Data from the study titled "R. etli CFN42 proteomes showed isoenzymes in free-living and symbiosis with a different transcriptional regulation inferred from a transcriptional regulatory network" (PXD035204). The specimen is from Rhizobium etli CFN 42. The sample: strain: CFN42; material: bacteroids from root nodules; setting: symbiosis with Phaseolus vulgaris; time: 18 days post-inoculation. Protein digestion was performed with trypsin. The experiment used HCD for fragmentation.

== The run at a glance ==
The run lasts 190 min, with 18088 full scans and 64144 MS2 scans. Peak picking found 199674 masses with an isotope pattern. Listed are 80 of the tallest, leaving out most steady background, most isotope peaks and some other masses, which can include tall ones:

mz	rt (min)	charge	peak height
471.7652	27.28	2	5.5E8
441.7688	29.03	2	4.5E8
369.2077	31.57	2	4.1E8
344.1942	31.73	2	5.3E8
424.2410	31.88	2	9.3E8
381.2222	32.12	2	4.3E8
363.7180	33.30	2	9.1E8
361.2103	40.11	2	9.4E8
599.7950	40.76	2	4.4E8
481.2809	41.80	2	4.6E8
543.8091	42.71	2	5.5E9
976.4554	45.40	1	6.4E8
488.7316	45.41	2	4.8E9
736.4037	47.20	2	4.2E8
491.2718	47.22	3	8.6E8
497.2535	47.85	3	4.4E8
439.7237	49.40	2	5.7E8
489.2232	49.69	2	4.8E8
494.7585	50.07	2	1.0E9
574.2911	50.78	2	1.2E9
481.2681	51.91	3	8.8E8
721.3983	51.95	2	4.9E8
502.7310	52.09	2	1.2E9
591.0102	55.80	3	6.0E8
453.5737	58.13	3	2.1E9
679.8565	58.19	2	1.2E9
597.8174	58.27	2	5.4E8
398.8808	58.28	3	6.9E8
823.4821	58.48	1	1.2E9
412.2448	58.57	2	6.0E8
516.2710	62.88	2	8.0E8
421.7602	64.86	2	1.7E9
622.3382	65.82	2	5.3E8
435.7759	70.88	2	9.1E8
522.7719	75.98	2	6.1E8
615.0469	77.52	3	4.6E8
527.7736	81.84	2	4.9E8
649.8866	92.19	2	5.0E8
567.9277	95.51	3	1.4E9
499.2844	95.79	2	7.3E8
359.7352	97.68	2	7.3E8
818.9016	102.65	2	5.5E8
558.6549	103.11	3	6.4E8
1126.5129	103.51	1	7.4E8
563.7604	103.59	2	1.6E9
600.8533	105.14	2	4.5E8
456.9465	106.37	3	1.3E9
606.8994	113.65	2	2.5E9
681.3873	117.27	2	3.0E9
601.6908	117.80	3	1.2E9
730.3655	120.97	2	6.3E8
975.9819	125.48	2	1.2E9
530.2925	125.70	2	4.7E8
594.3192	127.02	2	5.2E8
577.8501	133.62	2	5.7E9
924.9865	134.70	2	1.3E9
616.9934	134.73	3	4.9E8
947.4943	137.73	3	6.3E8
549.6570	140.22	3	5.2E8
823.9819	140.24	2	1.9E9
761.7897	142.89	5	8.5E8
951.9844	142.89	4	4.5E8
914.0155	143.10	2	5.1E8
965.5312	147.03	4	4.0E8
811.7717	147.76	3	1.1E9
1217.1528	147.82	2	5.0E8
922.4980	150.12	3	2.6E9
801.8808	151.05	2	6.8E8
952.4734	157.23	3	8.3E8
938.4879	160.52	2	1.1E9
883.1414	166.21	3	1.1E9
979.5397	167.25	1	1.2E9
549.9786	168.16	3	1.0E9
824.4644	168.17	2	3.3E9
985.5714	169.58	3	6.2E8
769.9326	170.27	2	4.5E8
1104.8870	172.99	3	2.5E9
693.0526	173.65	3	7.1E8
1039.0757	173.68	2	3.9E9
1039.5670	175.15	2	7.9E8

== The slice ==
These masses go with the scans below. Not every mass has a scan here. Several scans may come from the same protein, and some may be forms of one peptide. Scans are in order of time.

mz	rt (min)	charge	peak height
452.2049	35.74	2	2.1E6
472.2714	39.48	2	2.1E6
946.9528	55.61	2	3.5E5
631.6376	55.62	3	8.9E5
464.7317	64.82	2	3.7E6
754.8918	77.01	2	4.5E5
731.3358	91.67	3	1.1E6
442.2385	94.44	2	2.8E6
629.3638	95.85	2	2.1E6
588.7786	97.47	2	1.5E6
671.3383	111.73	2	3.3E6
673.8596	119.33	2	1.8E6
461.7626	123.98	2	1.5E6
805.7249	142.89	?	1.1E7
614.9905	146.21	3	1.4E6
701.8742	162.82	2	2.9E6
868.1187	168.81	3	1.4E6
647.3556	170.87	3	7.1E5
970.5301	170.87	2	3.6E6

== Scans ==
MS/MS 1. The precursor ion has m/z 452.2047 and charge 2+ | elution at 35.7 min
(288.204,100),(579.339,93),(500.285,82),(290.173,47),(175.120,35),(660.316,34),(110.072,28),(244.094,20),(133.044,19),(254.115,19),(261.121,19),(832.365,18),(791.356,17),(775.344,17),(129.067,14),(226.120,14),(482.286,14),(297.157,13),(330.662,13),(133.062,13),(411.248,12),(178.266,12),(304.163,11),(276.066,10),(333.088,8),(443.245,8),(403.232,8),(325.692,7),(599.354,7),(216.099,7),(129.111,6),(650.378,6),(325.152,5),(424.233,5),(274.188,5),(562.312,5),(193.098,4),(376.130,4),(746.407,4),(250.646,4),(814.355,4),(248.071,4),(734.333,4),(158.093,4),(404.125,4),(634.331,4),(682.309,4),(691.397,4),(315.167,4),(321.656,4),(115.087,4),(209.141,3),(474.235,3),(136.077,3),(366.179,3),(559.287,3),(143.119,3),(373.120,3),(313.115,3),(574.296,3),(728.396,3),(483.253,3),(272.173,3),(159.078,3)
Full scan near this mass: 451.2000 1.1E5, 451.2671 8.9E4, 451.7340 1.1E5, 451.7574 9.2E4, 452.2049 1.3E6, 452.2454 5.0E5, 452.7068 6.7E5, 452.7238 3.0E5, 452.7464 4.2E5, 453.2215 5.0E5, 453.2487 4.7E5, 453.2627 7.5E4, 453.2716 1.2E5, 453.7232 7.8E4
Ions assigned:
mz,ion
175.120,y1
288.204,y2
403.232,y3
500.285,y4
250.646,y4^2
660.316,y5
330.662,y5^2
775.344,y6
832.365,y7
129.067,b2
244.094,b3
404.125,b4
158.093,y1-17
321.656,y5-18^2
814.355,y7-18
216.099,a3
376.130,a4
248.071,internal DC[Carbamidomethyl]-28
276.066,internal DC[Carbamidomethyl]
333.088,internal GDC[Carbamidomethyl]
373.120,internal DC[Carbamidomethyl]P
133.044,immonium C(cam)
Suggested sequence: AGDC[Carbamidomethyl]PDIR (0.99)
Protein: Bifunctional glutamine synthetase adenylyltransferase/adenylyl-removing enzyme (glnE, Q2KAN5)

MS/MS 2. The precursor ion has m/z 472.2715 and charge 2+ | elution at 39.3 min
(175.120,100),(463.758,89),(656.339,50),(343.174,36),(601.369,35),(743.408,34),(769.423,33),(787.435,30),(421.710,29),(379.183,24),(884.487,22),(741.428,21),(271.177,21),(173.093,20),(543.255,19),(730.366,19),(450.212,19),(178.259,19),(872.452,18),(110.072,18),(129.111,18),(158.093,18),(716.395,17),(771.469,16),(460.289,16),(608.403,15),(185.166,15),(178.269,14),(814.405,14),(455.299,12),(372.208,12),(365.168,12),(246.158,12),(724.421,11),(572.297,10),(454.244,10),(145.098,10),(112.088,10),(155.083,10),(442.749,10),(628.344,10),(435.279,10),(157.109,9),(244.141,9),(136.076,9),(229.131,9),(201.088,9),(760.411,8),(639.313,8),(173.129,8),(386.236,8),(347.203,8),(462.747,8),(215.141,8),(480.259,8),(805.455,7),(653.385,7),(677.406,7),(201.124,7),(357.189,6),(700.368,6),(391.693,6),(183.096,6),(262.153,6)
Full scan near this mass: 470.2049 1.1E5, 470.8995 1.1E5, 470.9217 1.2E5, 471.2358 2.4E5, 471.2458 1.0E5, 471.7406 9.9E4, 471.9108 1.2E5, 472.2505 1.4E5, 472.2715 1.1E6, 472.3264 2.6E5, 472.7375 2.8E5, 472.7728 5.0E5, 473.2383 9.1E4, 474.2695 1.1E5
Ions assigned:
mz,ion
175.120,y1
601.369,y5
716.395,y6
787.435,y7
343.174,b3
543.255,b5
656.339,b6
769.423,b7
157.109,y1-18
158.093,y1-17
271.177,y2-17
455.299,y4-17
639.313,b6-17
628.344,a6
741.428,a7
463.758,prec-17^2
173.093,internal EA-28
201.088,internal EA
112.088,immonium R-17
Suggested sequence: RADEALLR (0.99)
Protein: Bifunctional glutamine synthetase adenylyltransferase/adenylyl-removing enzyme (glnE, Q2KAN5)

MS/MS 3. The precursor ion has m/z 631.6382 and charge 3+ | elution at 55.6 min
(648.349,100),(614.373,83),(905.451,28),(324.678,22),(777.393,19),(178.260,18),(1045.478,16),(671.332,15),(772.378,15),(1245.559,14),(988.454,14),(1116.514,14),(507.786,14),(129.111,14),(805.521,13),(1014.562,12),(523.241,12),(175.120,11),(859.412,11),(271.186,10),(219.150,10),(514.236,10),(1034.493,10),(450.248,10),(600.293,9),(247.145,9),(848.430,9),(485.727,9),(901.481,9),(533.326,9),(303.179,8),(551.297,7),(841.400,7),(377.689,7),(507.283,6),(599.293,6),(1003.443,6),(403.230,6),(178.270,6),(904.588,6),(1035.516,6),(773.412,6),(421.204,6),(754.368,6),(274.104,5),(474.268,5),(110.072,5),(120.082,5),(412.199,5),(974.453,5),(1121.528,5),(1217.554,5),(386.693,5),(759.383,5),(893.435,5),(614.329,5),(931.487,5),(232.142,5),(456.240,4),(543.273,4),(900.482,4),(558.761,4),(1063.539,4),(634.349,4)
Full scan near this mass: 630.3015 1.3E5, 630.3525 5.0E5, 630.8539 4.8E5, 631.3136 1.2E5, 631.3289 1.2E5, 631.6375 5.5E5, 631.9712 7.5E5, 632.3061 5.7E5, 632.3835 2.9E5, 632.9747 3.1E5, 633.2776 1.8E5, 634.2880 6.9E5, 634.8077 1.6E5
Ions assigned:
mz,ion
175.120,y1
232.142,y2
303.179,y3
450.248,y4
551.297,y5
648.349,y6
324.678,y6^2
777.393,y7
848.430,y8
905.451,y9
1034.493,y10
1121.528,y11
456.240,b4
543.273,b5
671.332,b6
772.378,b7
386.693,b7^2
859.412,b8
988.454,b9
1045.478,b10
523.241,b10^2
1116.514,b11
558.761,b11^2
1245.559,b12
759.383,y7-18
754.368,b7-18
377.689,b7-18^2
841.400,b8-18
421.204,b8-18^2
485.727,b9-18^2
514.236,b10-18^2
274.104,internal SEG
120.082,immonium F
Suggested sequence: RPMASQTSEGAEPTFAGR (0.99)
Protein: Probable methyltransferase transcriptional regulator protein, ArsR family (RHE_CH02872, Q2K696)

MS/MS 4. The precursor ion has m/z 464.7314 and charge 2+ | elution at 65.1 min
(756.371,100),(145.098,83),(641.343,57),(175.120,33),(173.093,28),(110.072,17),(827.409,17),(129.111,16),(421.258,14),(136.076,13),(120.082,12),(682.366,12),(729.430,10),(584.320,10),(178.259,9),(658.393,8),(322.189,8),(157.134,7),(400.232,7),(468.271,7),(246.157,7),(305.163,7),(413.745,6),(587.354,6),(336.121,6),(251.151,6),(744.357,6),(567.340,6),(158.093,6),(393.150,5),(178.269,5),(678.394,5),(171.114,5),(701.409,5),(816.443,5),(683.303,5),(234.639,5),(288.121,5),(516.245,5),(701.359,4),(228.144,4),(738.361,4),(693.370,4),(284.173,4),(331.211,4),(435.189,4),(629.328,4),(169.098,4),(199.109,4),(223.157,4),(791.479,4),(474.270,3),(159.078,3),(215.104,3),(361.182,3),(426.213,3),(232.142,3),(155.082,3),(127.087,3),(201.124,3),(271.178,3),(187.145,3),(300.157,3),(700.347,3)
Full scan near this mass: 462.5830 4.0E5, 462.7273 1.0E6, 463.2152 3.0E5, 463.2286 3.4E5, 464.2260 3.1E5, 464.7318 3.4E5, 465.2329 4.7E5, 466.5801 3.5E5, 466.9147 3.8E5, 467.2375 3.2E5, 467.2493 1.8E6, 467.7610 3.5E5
Ions assigned:
mz,ion
175.120,y1
322.189,y2
421.258,y3
584.320,y4
641.343,y5
756.371,y6
827.409,y7
173.093,b2
288.121,b3
158.093,y1-17
305.163,y2-17
738.361,y6-18
155.082,b2-18
145.098,a2
336.121,internal DGY
435.189,internal DGYV
120.082,immonium F
136.076,immonium Y
Suggested sequence: TADGYVFR (0.99)
Protein: Bifunctional glutamine synthetase adenylyltransferase/adenylyl-removing enzyme (glnE, Q2KAN5)
Probably co-isolated: AIDLPEDR (2+, m/z 464.74): b3 300.157, y4 516.245, y5 629.328, y6 744.357

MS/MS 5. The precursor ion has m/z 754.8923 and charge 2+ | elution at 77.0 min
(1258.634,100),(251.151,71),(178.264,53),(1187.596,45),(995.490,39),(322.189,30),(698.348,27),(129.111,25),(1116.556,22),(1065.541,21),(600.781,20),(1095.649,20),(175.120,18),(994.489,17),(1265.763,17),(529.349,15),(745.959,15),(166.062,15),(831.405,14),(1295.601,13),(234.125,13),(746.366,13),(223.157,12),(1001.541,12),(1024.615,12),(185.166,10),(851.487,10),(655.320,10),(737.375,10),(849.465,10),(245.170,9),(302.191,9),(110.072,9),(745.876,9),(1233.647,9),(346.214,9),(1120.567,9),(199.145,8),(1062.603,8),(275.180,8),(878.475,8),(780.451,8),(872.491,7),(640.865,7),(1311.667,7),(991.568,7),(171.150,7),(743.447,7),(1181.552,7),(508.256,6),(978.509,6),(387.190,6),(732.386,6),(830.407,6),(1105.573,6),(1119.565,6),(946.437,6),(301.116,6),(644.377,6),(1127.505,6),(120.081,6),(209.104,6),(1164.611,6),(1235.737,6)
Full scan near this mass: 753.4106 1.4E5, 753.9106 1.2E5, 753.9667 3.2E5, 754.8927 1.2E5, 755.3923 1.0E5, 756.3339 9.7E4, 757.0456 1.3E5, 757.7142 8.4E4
Ions assigned:
mz,ion
175.120,y1
529.349,y5
644.377,y6
743.447,y7
872.491,y8
1001.541,y9
1116.556,y10
1187.596,y11
1258.634,y12
698.348,y13^2
251.151,b2
322.189,b3
508.256,b5
223.157,a2
209.104,internal HA
110.072,immonium H
Suggested sequence: LHAADEEVDAAVIR (0.99)
Protein: Probable methyltransferase transcriptional regulator protein, ArsR family (RHE_CH02872, Q2K696)

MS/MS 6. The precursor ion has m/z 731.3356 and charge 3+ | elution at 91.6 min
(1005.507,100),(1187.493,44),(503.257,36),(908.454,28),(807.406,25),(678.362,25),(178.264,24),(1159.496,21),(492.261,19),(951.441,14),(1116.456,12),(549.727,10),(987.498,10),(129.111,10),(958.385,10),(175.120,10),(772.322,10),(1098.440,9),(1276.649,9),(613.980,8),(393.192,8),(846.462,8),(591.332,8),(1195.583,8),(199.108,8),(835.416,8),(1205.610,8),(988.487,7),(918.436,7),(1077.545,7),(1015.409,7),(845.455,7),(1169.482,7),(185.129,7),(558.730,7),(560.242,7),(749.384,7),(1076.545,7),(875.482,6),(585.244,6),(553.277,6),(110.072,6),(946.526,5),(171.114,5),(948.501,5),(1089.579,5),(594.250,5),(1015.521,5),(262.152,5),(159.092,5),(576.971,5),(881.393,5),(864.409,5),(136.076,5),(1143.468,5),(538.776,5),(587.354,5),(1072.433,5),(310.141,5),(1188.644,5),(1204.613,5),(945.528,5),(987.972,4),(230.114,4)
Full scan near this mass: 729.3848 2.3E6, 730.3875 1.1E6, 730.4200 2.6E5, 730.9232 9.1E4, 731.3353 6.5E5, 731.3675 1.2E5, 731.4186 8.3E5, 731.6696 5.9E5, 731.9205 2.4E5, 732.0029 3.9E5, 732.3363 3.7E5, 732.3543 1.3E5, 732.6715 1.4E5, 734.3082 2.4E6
Ions assigned:
mz,ion
175.120,y1
262.152,y2
393.192,y3
492.261,y4
591.332,y5
678.362,y6
807.406,y7
908.454,y8
1005.507,y9
503.257,y9^2
1076.545,y10
538.776,y10^2
987.972,y18^2
560.242,b4
772.322,b6
958.385,b8
1015.409,b9
1116.456,b10
558.730,b10^2
1187.493,b11
594.250,b11^2
987.498,y9-18
988.487,y9-17
1098.440,b10-18
549.727,b10-18^2
1169.482,b11-18
585.244,b11-18^2
1159.496,a11
171.114,internal PT-28
199.108,internal PT
230.114,internal GTA
159.092,immonium W
1077.545,y10 13C
Suggested sequence: GC[Carbamidomethyl]WRPDGEGTAPTESVVMSR (0.99)
Protein: Bifunctional glutamine synthetase adenylyltransferase/adenylyl-removing enzyme (glnE, Q2KAN5)

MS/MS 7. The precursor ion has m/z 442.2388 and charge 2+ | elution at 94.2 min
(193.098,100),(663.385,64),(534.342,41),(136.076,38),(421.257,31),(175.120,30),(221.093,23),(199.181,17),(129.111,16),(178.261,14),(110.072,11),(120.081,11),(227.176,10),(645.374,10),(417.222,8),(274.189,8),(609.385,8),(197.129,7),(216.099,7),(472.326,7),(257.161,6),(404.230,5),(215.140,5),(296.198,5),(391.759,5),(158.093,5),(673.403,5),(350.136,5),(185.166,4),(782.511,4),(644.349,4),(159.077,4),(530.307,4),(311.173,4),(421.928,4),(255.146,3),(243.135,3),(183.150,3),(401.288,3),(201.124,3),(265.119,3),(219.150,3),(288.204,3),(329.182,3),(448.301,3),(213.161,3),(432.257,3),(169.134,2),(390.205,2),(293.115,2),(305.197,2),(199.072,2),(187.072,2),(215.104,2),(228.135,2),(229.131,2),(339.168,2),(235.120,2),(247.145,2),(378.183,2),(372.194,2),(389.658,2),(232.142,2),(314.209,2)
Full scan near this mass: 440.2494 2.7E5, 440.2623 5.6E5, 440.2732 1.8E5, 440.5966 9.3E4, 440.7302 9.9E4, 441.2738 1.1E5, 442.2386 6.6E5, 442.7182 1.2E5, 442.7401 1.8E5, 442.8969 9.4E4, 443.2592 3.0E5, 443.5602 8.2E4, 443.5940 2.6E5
Ions assigned:
mz,ion
175.120,y1
274.189,y2
421.257,y3
534.342,y4
663.385,y5
221.093,b2
350.136,b3
158.093,y1-17
257.161,y2-17
404.230,y3-17
645.374,y5-18
193.098,a2
215.140,internal EI-28
219.150,internal FV-28
243.135,internal EI
247.145,internal FV
265.119,internal YE-28
293.115,internal YE
372.194,internal EIF-18
390.205,internal EIF
120.081,immonium F
136.076,immonium Y
Suggested sequence: GYEIFVR (0.95)
Protein: Probable aminomethyltransferase protein (RHE_PE00415, Q2JZV1)

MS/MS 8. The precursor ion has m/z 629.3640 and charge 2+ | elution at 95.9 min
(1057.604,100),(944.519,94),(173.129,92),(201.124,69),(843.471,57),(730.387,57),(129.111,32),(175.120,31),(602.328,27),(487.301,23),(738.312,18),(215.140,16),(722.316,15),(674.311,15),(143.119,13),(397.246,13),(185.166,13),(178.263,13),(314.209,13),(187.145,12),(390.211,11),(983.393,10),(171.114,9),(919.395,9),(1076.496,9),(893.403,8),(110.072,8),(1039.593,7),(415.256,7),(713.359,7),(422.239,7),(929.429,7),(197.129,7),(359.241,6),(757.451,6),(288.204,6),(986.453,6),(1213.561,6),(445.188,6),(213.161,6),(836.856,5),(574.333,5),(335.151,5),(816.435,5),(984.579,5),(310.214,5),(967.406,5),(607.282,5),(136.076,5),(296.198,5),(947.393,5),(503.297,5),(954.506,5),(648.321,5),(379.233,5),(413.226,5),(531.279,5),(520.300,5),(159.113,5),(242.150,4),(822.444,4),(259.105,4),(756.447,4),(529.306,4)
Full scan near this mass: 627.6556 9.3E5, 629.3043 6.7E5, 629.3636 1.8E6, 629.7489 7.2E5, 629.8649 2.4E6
Ions assigned:
mz,ion
175.120,y1
288.204,y2
359.241,y3
487.301,y4
602.328,y5
730.387,y6
843.471,y7
422.239,y7^2
944.519,y8
1057.604,y9
529.306,y9^2
201.124,b2
314.209,b3
415.256,b4
713.359,y6-17
1039.593,y9-18
520.300,y9-18^2
296.198,b3-18
397.246,b4-18
173.129,a2
185.166,internal VL-28
187.145,internal LT-28
197.129,internal LT-18
213.161,internal VL
215.140,internal LT
242.150,internal LQ
Suggested sequence: TVLTLQDQAIR (0.99)
Protein: Hypothetical conserved protein (RHE_CH01166, Q2KB15)

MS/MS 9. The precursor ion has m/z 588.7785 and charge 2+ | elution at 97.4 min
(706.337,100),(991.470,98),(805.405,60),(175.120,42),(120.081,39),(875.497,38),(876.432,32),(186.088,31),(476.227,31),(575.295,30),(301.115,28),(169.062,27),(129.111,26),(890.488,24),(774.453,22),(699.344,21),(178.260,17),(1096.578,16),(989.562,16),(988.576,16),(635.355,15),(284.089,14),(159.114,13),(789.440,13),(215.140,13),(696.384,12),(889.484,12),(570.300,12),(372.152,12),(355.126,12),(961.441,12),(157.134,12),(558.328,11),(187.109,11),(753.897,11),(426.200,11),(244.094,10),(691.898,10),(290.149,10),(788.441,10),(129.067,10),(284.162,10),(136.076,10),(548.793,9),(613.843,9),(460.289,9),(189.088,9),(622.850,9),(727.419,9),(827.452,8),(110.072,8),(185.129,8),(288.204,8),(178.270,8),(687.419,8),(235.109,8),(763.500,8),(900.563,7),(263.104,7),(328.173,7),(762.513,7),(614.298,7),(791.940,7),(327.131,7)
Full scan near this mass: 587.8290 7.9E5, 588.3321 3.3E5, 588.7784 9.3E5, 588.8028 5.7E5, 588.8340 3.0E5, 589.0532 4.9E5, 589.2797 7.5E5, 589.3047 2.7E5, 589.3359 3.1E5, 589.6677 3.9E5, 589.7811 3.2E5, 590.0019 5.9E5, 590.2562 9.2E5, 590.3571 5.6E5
Ions assigned:
mz,ion
175.120,y1
290.149,y2
476.227,y3
575.295,y4
706.337,y5
805.405,y6
991.470,y8
186.088,b2
301.115,b3
372.152,b4
169.062,b2-17
284.089,b3-17
355.126,b4-17
244.094,internal QD
Suggested sequence: GQDAVMVWDR (0.99)
Protein: Probable aminomethyltransferase protein (RHE_PE00415, Q2JZV1)

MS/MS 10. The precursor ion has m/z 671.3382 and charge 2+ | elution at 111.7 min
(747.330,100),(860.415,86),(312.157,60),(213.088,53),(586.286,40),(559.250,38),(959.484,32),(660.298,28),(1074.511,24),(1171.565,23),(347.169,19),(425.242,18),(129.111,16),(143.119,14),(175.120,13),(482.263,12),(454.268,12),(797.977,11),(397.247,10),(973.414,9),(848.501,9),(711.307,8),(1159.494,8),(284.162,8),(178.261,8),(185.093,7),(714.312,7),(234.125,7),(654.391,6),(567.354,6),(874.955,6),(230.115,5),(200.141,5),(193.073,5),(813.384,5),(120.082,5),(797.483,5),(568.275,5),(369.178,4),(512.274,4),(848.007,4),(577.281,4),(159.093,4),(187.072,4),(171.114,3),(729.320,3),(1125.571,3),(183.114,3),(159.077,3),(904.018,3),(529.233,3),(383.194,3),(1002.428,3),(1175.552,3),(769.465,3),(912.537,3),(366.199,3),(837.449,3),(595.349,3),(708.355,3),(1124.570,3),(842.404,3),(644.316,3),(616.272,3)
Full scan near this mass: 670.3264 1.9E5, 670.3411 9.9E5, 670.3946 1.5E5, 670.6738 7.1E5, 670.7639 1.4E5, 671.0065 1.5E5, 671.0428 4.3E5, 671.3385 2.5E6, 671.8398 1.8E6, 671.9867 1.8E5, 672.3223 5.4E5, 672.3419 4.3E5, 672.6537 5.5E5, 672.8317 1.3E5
Ions assigned:
mz,ion
175.120,y1
347.169,y3
559.250,y5
660.298,y6
747.330,y7
860.415,y8
959.484,y9
1074.511,y10
1171.565,y11
586.286,y11^2
171.114,b2
383.194,b4
482.263,b5
595.349,b6
729.320,y7-18
842.404,y8-18
577.281,y11-18^2
143.119,a2
454.268,a5
567.354,a6
185.093,internal PD-28
213.088,internal PD
312.157,internal PDV
425.242,internal LPDV
512.274,internal PDVLS
Suggested sequence: GLPDVLSTPDGDR (0.99)
Protein: Plasmid partitioning protein RepBd (RHE_PD00353, O33978)

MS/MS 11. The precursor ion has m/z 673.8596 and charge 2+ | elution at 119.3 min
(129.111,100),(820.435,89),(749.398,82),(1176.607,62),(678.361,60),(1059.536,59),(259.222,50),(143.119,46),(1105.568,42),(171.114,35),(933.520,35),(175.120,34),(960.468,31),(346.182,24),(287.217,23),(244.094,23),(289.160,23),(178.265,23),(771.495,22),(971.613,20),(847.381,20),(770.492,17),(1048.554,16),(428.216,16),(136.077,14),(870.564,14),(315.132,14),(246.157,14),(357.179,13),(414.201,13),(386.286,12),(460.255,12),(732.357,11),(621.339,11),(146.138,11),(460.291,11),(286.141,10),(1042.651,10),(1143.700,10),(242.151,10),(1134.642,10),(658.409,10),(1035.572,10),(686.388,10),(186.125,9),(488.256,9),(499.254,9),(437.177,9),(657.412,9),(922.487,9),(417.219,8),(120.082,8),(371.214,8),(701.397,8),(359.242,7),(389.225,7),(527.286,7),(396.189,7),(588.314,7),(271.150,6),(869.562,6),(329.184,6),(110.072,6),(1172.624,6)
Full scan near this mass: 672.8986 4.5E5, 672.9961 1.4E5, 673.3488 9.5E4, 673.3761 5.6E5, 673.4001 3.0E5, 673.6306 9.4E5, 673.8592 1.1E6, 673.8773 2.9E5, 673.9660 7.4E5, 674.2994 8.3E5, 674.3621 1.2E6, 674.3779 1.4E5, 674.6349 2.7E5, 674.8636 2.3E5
Ions assigned:
mz,ion
175.120,y1
621.339,y5
678.361,y6
749.398,y7
820.435,y8
933.520,y9
1048.554,y10
1105.568,y11
1176.607,y12
171.114,b2
242.151,b3
414.201,b5
527.286,b6
396.189,b5-18
143.119,a2
244.094,internal AGD
286.141,internal GDL
315.132,internal AGGE
357.179,internal AGDL
120.082,immonium F
Suggested sequence: AVAGDLAAGGEFLR (0.99)
Protein: Bifunctional glutamine synthetase adenylyltransferase/adenylyl-removing enzyme (glnE, Q2KAN5)

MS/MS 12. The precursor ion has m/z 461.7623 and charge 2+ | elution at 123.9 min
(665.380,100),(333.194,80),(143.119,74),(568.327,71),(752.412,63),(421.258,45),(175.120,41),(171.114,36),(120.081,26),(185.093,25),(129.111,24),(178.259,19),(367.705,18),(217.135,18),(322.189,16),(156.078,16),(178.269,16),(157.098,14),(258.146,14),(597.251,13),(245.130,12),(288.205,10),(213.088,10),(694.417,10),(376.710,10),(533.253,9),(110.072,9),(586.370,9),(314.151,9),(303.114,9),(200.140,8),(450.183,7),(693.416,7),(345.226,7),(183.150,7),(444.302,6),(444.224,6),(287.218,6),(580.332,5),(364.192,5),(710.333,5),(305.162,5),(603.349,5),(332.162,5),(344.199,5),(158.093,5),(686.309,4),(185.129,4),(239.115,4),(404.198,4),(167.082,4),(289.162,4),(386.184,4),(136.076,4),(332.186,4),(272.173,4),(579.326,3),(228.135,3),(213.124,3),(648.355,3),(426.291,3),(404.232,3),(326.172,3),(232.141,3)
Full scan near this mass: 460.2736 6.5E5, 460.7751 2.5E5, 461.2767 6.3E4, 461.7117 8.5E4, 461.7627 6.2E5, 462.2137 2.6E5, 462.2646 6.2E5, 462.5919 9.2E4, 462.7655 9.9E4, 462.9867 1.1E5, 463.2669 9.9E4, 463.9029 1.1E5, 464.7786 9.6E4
Ions assigned:
mz,ion
175.120,y1
322.189,y2
421.258,y3
568.327,y4
665.380,y5
333.194,y5^2
752.412,y6
376.710,y6^2
171.114,b2
258.146,b3
158.093,y1-17
305.162,y2-17
404.232,y3-17
648.355,y5-17
367.705,y6-18^2
143.119,a2
157.098,internal SP-28
167.082,internal SP-18
185.093,internal SP
217.135,internal PF-28
245.130,internal PF
314.151,internal SPF-18
332.162,internal SPF
344.199,internal PFV
120.081,immonium F
Suggested sequence: GLSPFVFR (0.99)
Protein: Bifunctional glutamine synthetase adenylyltransferase/adenylyl-removing enzyme (glnE, Q2KAN5)

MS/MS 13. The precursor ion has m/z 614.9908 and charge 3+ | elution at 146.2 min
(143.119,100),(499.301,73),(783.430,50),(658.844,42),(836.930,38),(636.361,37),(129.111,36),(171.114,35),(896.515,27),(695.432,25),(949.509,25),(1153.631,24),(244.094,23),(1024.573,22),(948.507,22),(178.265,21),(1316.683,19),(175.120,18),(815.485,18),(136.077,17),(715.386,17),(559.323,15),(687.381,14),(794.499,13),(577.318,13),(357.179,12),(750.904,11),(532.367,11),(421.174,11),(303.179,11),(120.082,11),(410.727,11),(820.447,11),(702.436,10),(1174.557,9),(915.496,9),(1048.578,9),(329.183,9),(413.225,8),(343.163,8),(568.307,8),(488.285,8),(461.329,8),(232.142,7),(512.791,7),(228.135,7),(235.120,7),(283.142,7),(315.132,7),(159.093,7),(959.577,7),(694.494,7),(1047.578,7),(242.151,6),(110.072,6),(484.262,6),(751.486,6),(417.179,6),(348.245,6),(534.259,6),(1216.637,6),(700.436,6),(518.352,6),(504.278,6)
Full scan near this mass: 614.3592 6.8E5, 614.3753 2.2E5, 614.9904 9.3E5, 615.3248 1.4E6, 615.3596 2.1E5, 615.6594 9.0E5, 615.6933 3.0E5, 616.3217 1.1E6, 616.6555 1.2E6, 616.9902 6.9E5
Ions assigned:
mz,ion
175.120,y1
232.142,y2
303.179,y3
499.301,y5
636.361,y6
783.430,y7
896.515,y8
1024.573,y9
512.791,y9^2
577.318,y10^2
1316.683,y11
658.844,y11^2
715.386,y12^2
750.904,y13^2
836.930,y15^2
171.114,b2
228.135,b3
343.163,b4
504.278,y9-17^2
568.307,y10-18^2
143.119,a2
235.120,internal HP
242.151,internal QI
244.094,internal GDA
357.179,internal GDAL
421.174,internal YEQ
534.259,internal LYEQ
110.072,immonium H
120.082,immonium F
136.077,immonium Y
Suggested sequence: AVGDALYEQIFHPVAGR (0.99)
Protein: Hypothetical conserved protein (RHE_CH01146, Q2KB33)
Probably co-isolated: VASVSANPGFDLQALAER (3+, m/z 615.66): y4 488.285, y5 559.323, y6 687.381, y8 915.496, y11 1216.637

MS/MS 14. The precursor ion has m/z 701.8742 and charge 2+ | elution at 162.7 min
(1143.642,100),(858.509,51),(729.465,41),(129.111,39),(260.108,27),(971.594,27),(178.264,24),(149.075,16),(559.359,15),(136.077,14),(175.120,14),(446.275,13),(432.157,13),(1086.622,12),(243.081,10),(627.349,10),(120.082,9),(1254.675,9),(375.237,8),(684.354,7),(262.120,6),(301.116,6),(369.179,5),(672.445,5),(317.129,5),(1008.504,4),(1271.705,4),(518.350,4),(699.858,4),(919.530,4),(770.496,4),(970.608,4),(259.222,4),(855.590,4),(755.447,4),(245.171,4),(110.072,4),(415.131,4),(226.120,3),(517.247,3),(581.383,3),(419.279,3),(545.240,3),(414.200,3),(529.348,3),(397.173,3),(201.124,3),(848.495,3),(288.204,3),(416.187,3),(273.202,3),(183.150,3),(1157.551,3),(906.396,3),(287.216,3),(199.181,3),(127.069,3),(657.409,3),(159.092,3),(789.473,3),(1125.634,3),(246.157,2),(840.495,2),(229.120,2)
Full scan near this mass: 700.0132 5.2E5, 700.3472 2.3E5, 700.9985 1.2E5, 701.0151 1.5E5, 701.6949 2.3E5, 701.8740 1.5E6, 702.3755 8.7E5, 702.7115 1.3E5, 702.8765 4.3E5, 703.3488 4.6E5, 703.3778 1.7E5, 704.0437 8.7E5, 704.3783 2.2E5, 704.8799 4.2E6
Ions assigned:
mz,ion
175.120,y1
288.204,y2
375.237,y3
446.275,y4
559.359,y5
672.445,y6
729.465,y7
858.509,y8
971.594,y9
1086.622,y10
1143.642,y11
1271.705,y12
260.108,b2
317.129,b3
432.157,b4
545.240,b5
840.495,y8-18
1125.634,y11-18
1254.675,y12-17
627.349,y12-18^2
243.081,b2-17
415.131,b4-17
517.247,a5
201.124,internal SI
229.120,internal DI
301.116,internal QGD
414.200,internal QGDI
Suggested sequence: MQGDIEGLLASIR (0.99)
Protein: Plasmid partitioning protein RepBd (RHE_PD00353, O33978)

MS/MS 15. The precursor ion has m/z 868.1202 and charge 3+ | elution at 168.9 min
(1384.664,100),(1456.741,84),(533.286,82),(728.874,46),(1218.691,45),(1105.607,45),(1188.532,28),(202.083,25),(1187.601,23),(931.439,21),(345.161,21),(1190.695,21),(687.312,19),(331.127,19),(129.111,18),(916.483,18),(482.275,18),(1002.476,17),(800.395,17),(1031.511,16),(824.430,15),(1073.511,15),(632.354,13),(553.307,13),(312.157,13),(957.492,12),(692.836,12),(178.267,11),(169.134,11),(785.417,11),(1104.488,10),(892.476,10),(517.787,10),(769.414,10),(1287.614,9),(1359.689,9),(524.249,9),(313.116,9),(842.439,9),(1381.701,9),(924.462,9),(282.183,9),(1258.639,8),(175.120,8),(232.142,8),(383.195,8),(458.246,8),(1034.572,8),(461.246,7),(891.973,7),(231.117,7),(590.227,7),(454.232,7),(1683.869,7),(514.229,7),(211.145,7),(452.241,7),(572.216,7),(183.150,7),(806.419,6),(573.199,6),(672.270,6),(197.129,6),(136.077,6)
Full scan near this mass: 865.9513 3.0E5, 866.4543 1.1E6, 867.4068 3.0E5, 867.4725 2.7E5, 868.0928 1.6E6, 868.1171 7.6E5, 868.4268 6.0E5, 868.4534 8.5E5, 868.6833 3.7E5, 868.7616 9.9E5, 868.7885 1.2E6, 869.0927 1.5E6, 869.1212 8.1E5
Ions assigned:
mz,ion
175.120,y1
232.142,y2
524.249,y4
687.312,y5
800.395,y6
931.439,y7
1002.476,y8
1073.511,y9
1188.532,y10
1287.614,y11
1384.664,y12
692.836,y12^2
482.275,b4
824.430,b8
461.246,b9^2
1034.572,b10
517.787,b10^2
1105.607,b11
553.307,b11^2
1218.691,b12
806.419,b8-18
452.241,b9-18^2
1190.695,a12
169.134,internal PV-28
183.150,internal PL-28
197.129,internal PV
211.145,internal PL
282.183,internal PLA
312.157,internal PVD
383.195,internal PVDA
454.232,internal PVDAA
136.077,immonium Y
Suggested sequence: LRPDPGSTPLAIPVDAAMIYYEGR (0.99)
Protein: Bifunctional glutamine synthetase adenylyltransferase/adenylyl-removing enzyme (glnE, Q2KAN5)
Probably co-isolated: NSEAGMVMVNLPTAGVDFHVPFGGR (3+, m/z 868.09): b2 202.083, b3 331.127, y5 533.286, b6 590.227, y6 632.354, y7 769.414, y8 916.483, y9 1031.511, y11 1187.601, y12 1258.639, y13 1359.689, y14 1456.741, y16 1683.869

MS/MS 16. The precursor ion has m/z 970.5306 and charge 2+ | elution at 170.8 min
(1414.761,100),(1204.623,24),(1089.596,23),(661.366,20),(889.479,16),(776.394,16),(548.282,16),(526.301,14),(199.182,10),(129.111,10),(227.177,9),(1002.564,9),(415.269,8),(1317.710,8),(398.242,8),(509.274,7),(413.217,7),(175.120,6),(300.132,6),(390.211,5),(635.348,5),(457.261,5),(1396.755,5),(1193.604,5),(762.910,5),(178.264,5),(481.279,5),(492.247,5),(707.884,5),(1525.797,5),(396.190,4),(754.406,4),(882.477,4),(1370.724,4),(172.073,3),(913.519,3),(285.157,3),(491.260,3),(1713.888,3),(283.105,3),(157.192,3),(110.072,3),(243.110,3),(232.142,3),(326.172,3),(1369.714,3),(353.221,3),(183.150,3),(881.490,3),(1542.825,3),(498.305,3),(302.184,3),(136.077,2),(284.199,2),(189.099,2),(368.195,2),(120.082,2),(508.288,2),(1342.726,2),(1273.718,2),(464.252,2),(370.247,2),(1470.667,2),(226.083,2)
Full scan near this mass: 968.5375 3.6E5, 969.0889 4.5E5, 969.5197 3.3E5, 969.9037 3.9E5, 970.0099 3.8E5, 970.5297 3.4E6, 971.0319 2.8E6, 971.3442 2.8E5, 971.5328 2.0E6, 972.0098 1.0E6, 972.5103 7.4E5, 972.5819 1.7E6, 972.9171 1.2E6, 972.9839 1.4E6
Ions assigned:
mz,ion
175.120,y1
232.142,y2
390.211,y4
491.260,y5
548.282,y6
661.366,y7
776.394,y8
889.479,y9
1002.564,y10
1089.596,y11
1204.623,y12
1317.710,y13
1414.761,y14
707.884,y14^2
1542.825,y15
1713.888,y17
227.177,b2
284.199,b3
398.242,b4
526.301,b5
1396.755,y14-18
1525.797,y15-17
762.910,y15-18^2
508.288,b5-18
509.274,b5-17
199.182,a2
370.247,a4
498.305,a5
172.073,internal GN
243.110,internal NQ
285.157,internal LGN
300.132,internal GNQ
326.172,internal PID
413.217,internal LGNQ
Suggested sequence: LLGNQPIDSLLDLGTGTGR (0.99)
Protein: Probable methyltransferase transcriptional regulator protein, ArsR family (RHE_CH02872, Q2K696)

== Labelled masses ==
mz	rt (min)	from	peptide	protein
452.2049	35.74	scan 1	AGDC[Carbamidomethyl]PDIR	glnE
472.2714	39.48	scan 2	RADEALLR	glnE
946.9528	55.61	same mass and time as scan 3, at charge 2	RPMASQTSEGAEPTFAGR	Probable methyltransferase transcriptional regulator protein, ArsR family (Q2K696)
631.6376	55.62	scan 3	RPMASQTSEGAEPTFAGR	Probable methyltransferase transcriptional regulator protein, ArsR family (Q2K696)
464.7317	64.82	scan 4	TADGYVFR	glnE
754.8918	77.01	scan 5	LHAADEEVDAAVIR	Probable methyltransferase transcriptional regulator protein, ArsR family (Q2K696)
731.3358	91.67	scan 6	GC[Carbamidomethyl]WRPDGEGTAPTESVVMSR	glnE
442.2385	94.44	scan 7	GYEIFVR	Probable aminomethyltransferase protein (Q2JZV1)
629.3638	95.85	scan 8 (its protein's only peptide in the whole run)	TVLTLQDQAIR	Hypothetical conserved protein (Q2KB15) (rests on one peptide)
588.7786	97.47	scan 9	GQDAVMVWDR	Probable aminomethyltransferase protein (Q2JZV1)
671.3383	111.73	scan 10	GLPDVLSTPDGDR	Plasmid partitioning protein RepBd (O33978)
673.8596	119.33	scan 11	AVAGDLAAGGEFLR	glnE
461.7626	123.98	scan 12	GLSPFVFR	glnE
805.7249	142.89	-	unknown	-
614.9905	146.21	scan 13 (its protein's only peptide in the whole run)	AVGDALYEQIFHPVAGR	Hypothetical conserved protein (Q2KB33) (rests on one peptide)
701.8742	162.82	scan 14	MQGDIEGLLASIR	Plasmid partitioning protein RepBd (O33978)
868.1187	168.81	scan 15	LRPDPGSTPLAIPVDAAMIYYEGR	glnE
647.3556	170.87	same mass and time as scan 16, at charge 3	LLGNQPIDSLLDLGTGTGR	Probable methyltransferase transcriptional regulator protein, ArsR family (Q2K696)
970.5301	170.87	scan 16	LLGNQPIDSLLDLGTGTGR	Probable methyltransferase transcriptional regulator protein, ArsR family (Q2K696)

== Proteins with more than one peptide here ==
- Scans 1, 2, 4, 6, 11, 12 and 15: 7 peptides of Bifunctional glutamine synthetase adenylyltransferase/adenylyl-removing enzyme (glnE, Q2KAN5). These scans cover residues 98-117, 243-250, 255-278, 292-313, 546-553 and 955-962 of its 985 residues.
- Scans 3, 5 and 16: 3 peptides of Probable methyltransferase transcriptional regulator protein, ArsR family (RHE_CH02872, Q2K696). These scans cover residues 138-170 and 324-341 of its 342 residues.
- Scans 7 and 9: 2 peptides of Probable aminomethyltransferase protein (RHE_PE00415, Q2JZV1). These scans cover residues 157-173 of its 341 residues.
- Scans 10 and 14: 2 peptides of Plasmid partitioning protein RepBd (RHE_PD00353, O33978). These scans cover residues 65-77 and 252-264 of its 312 residues.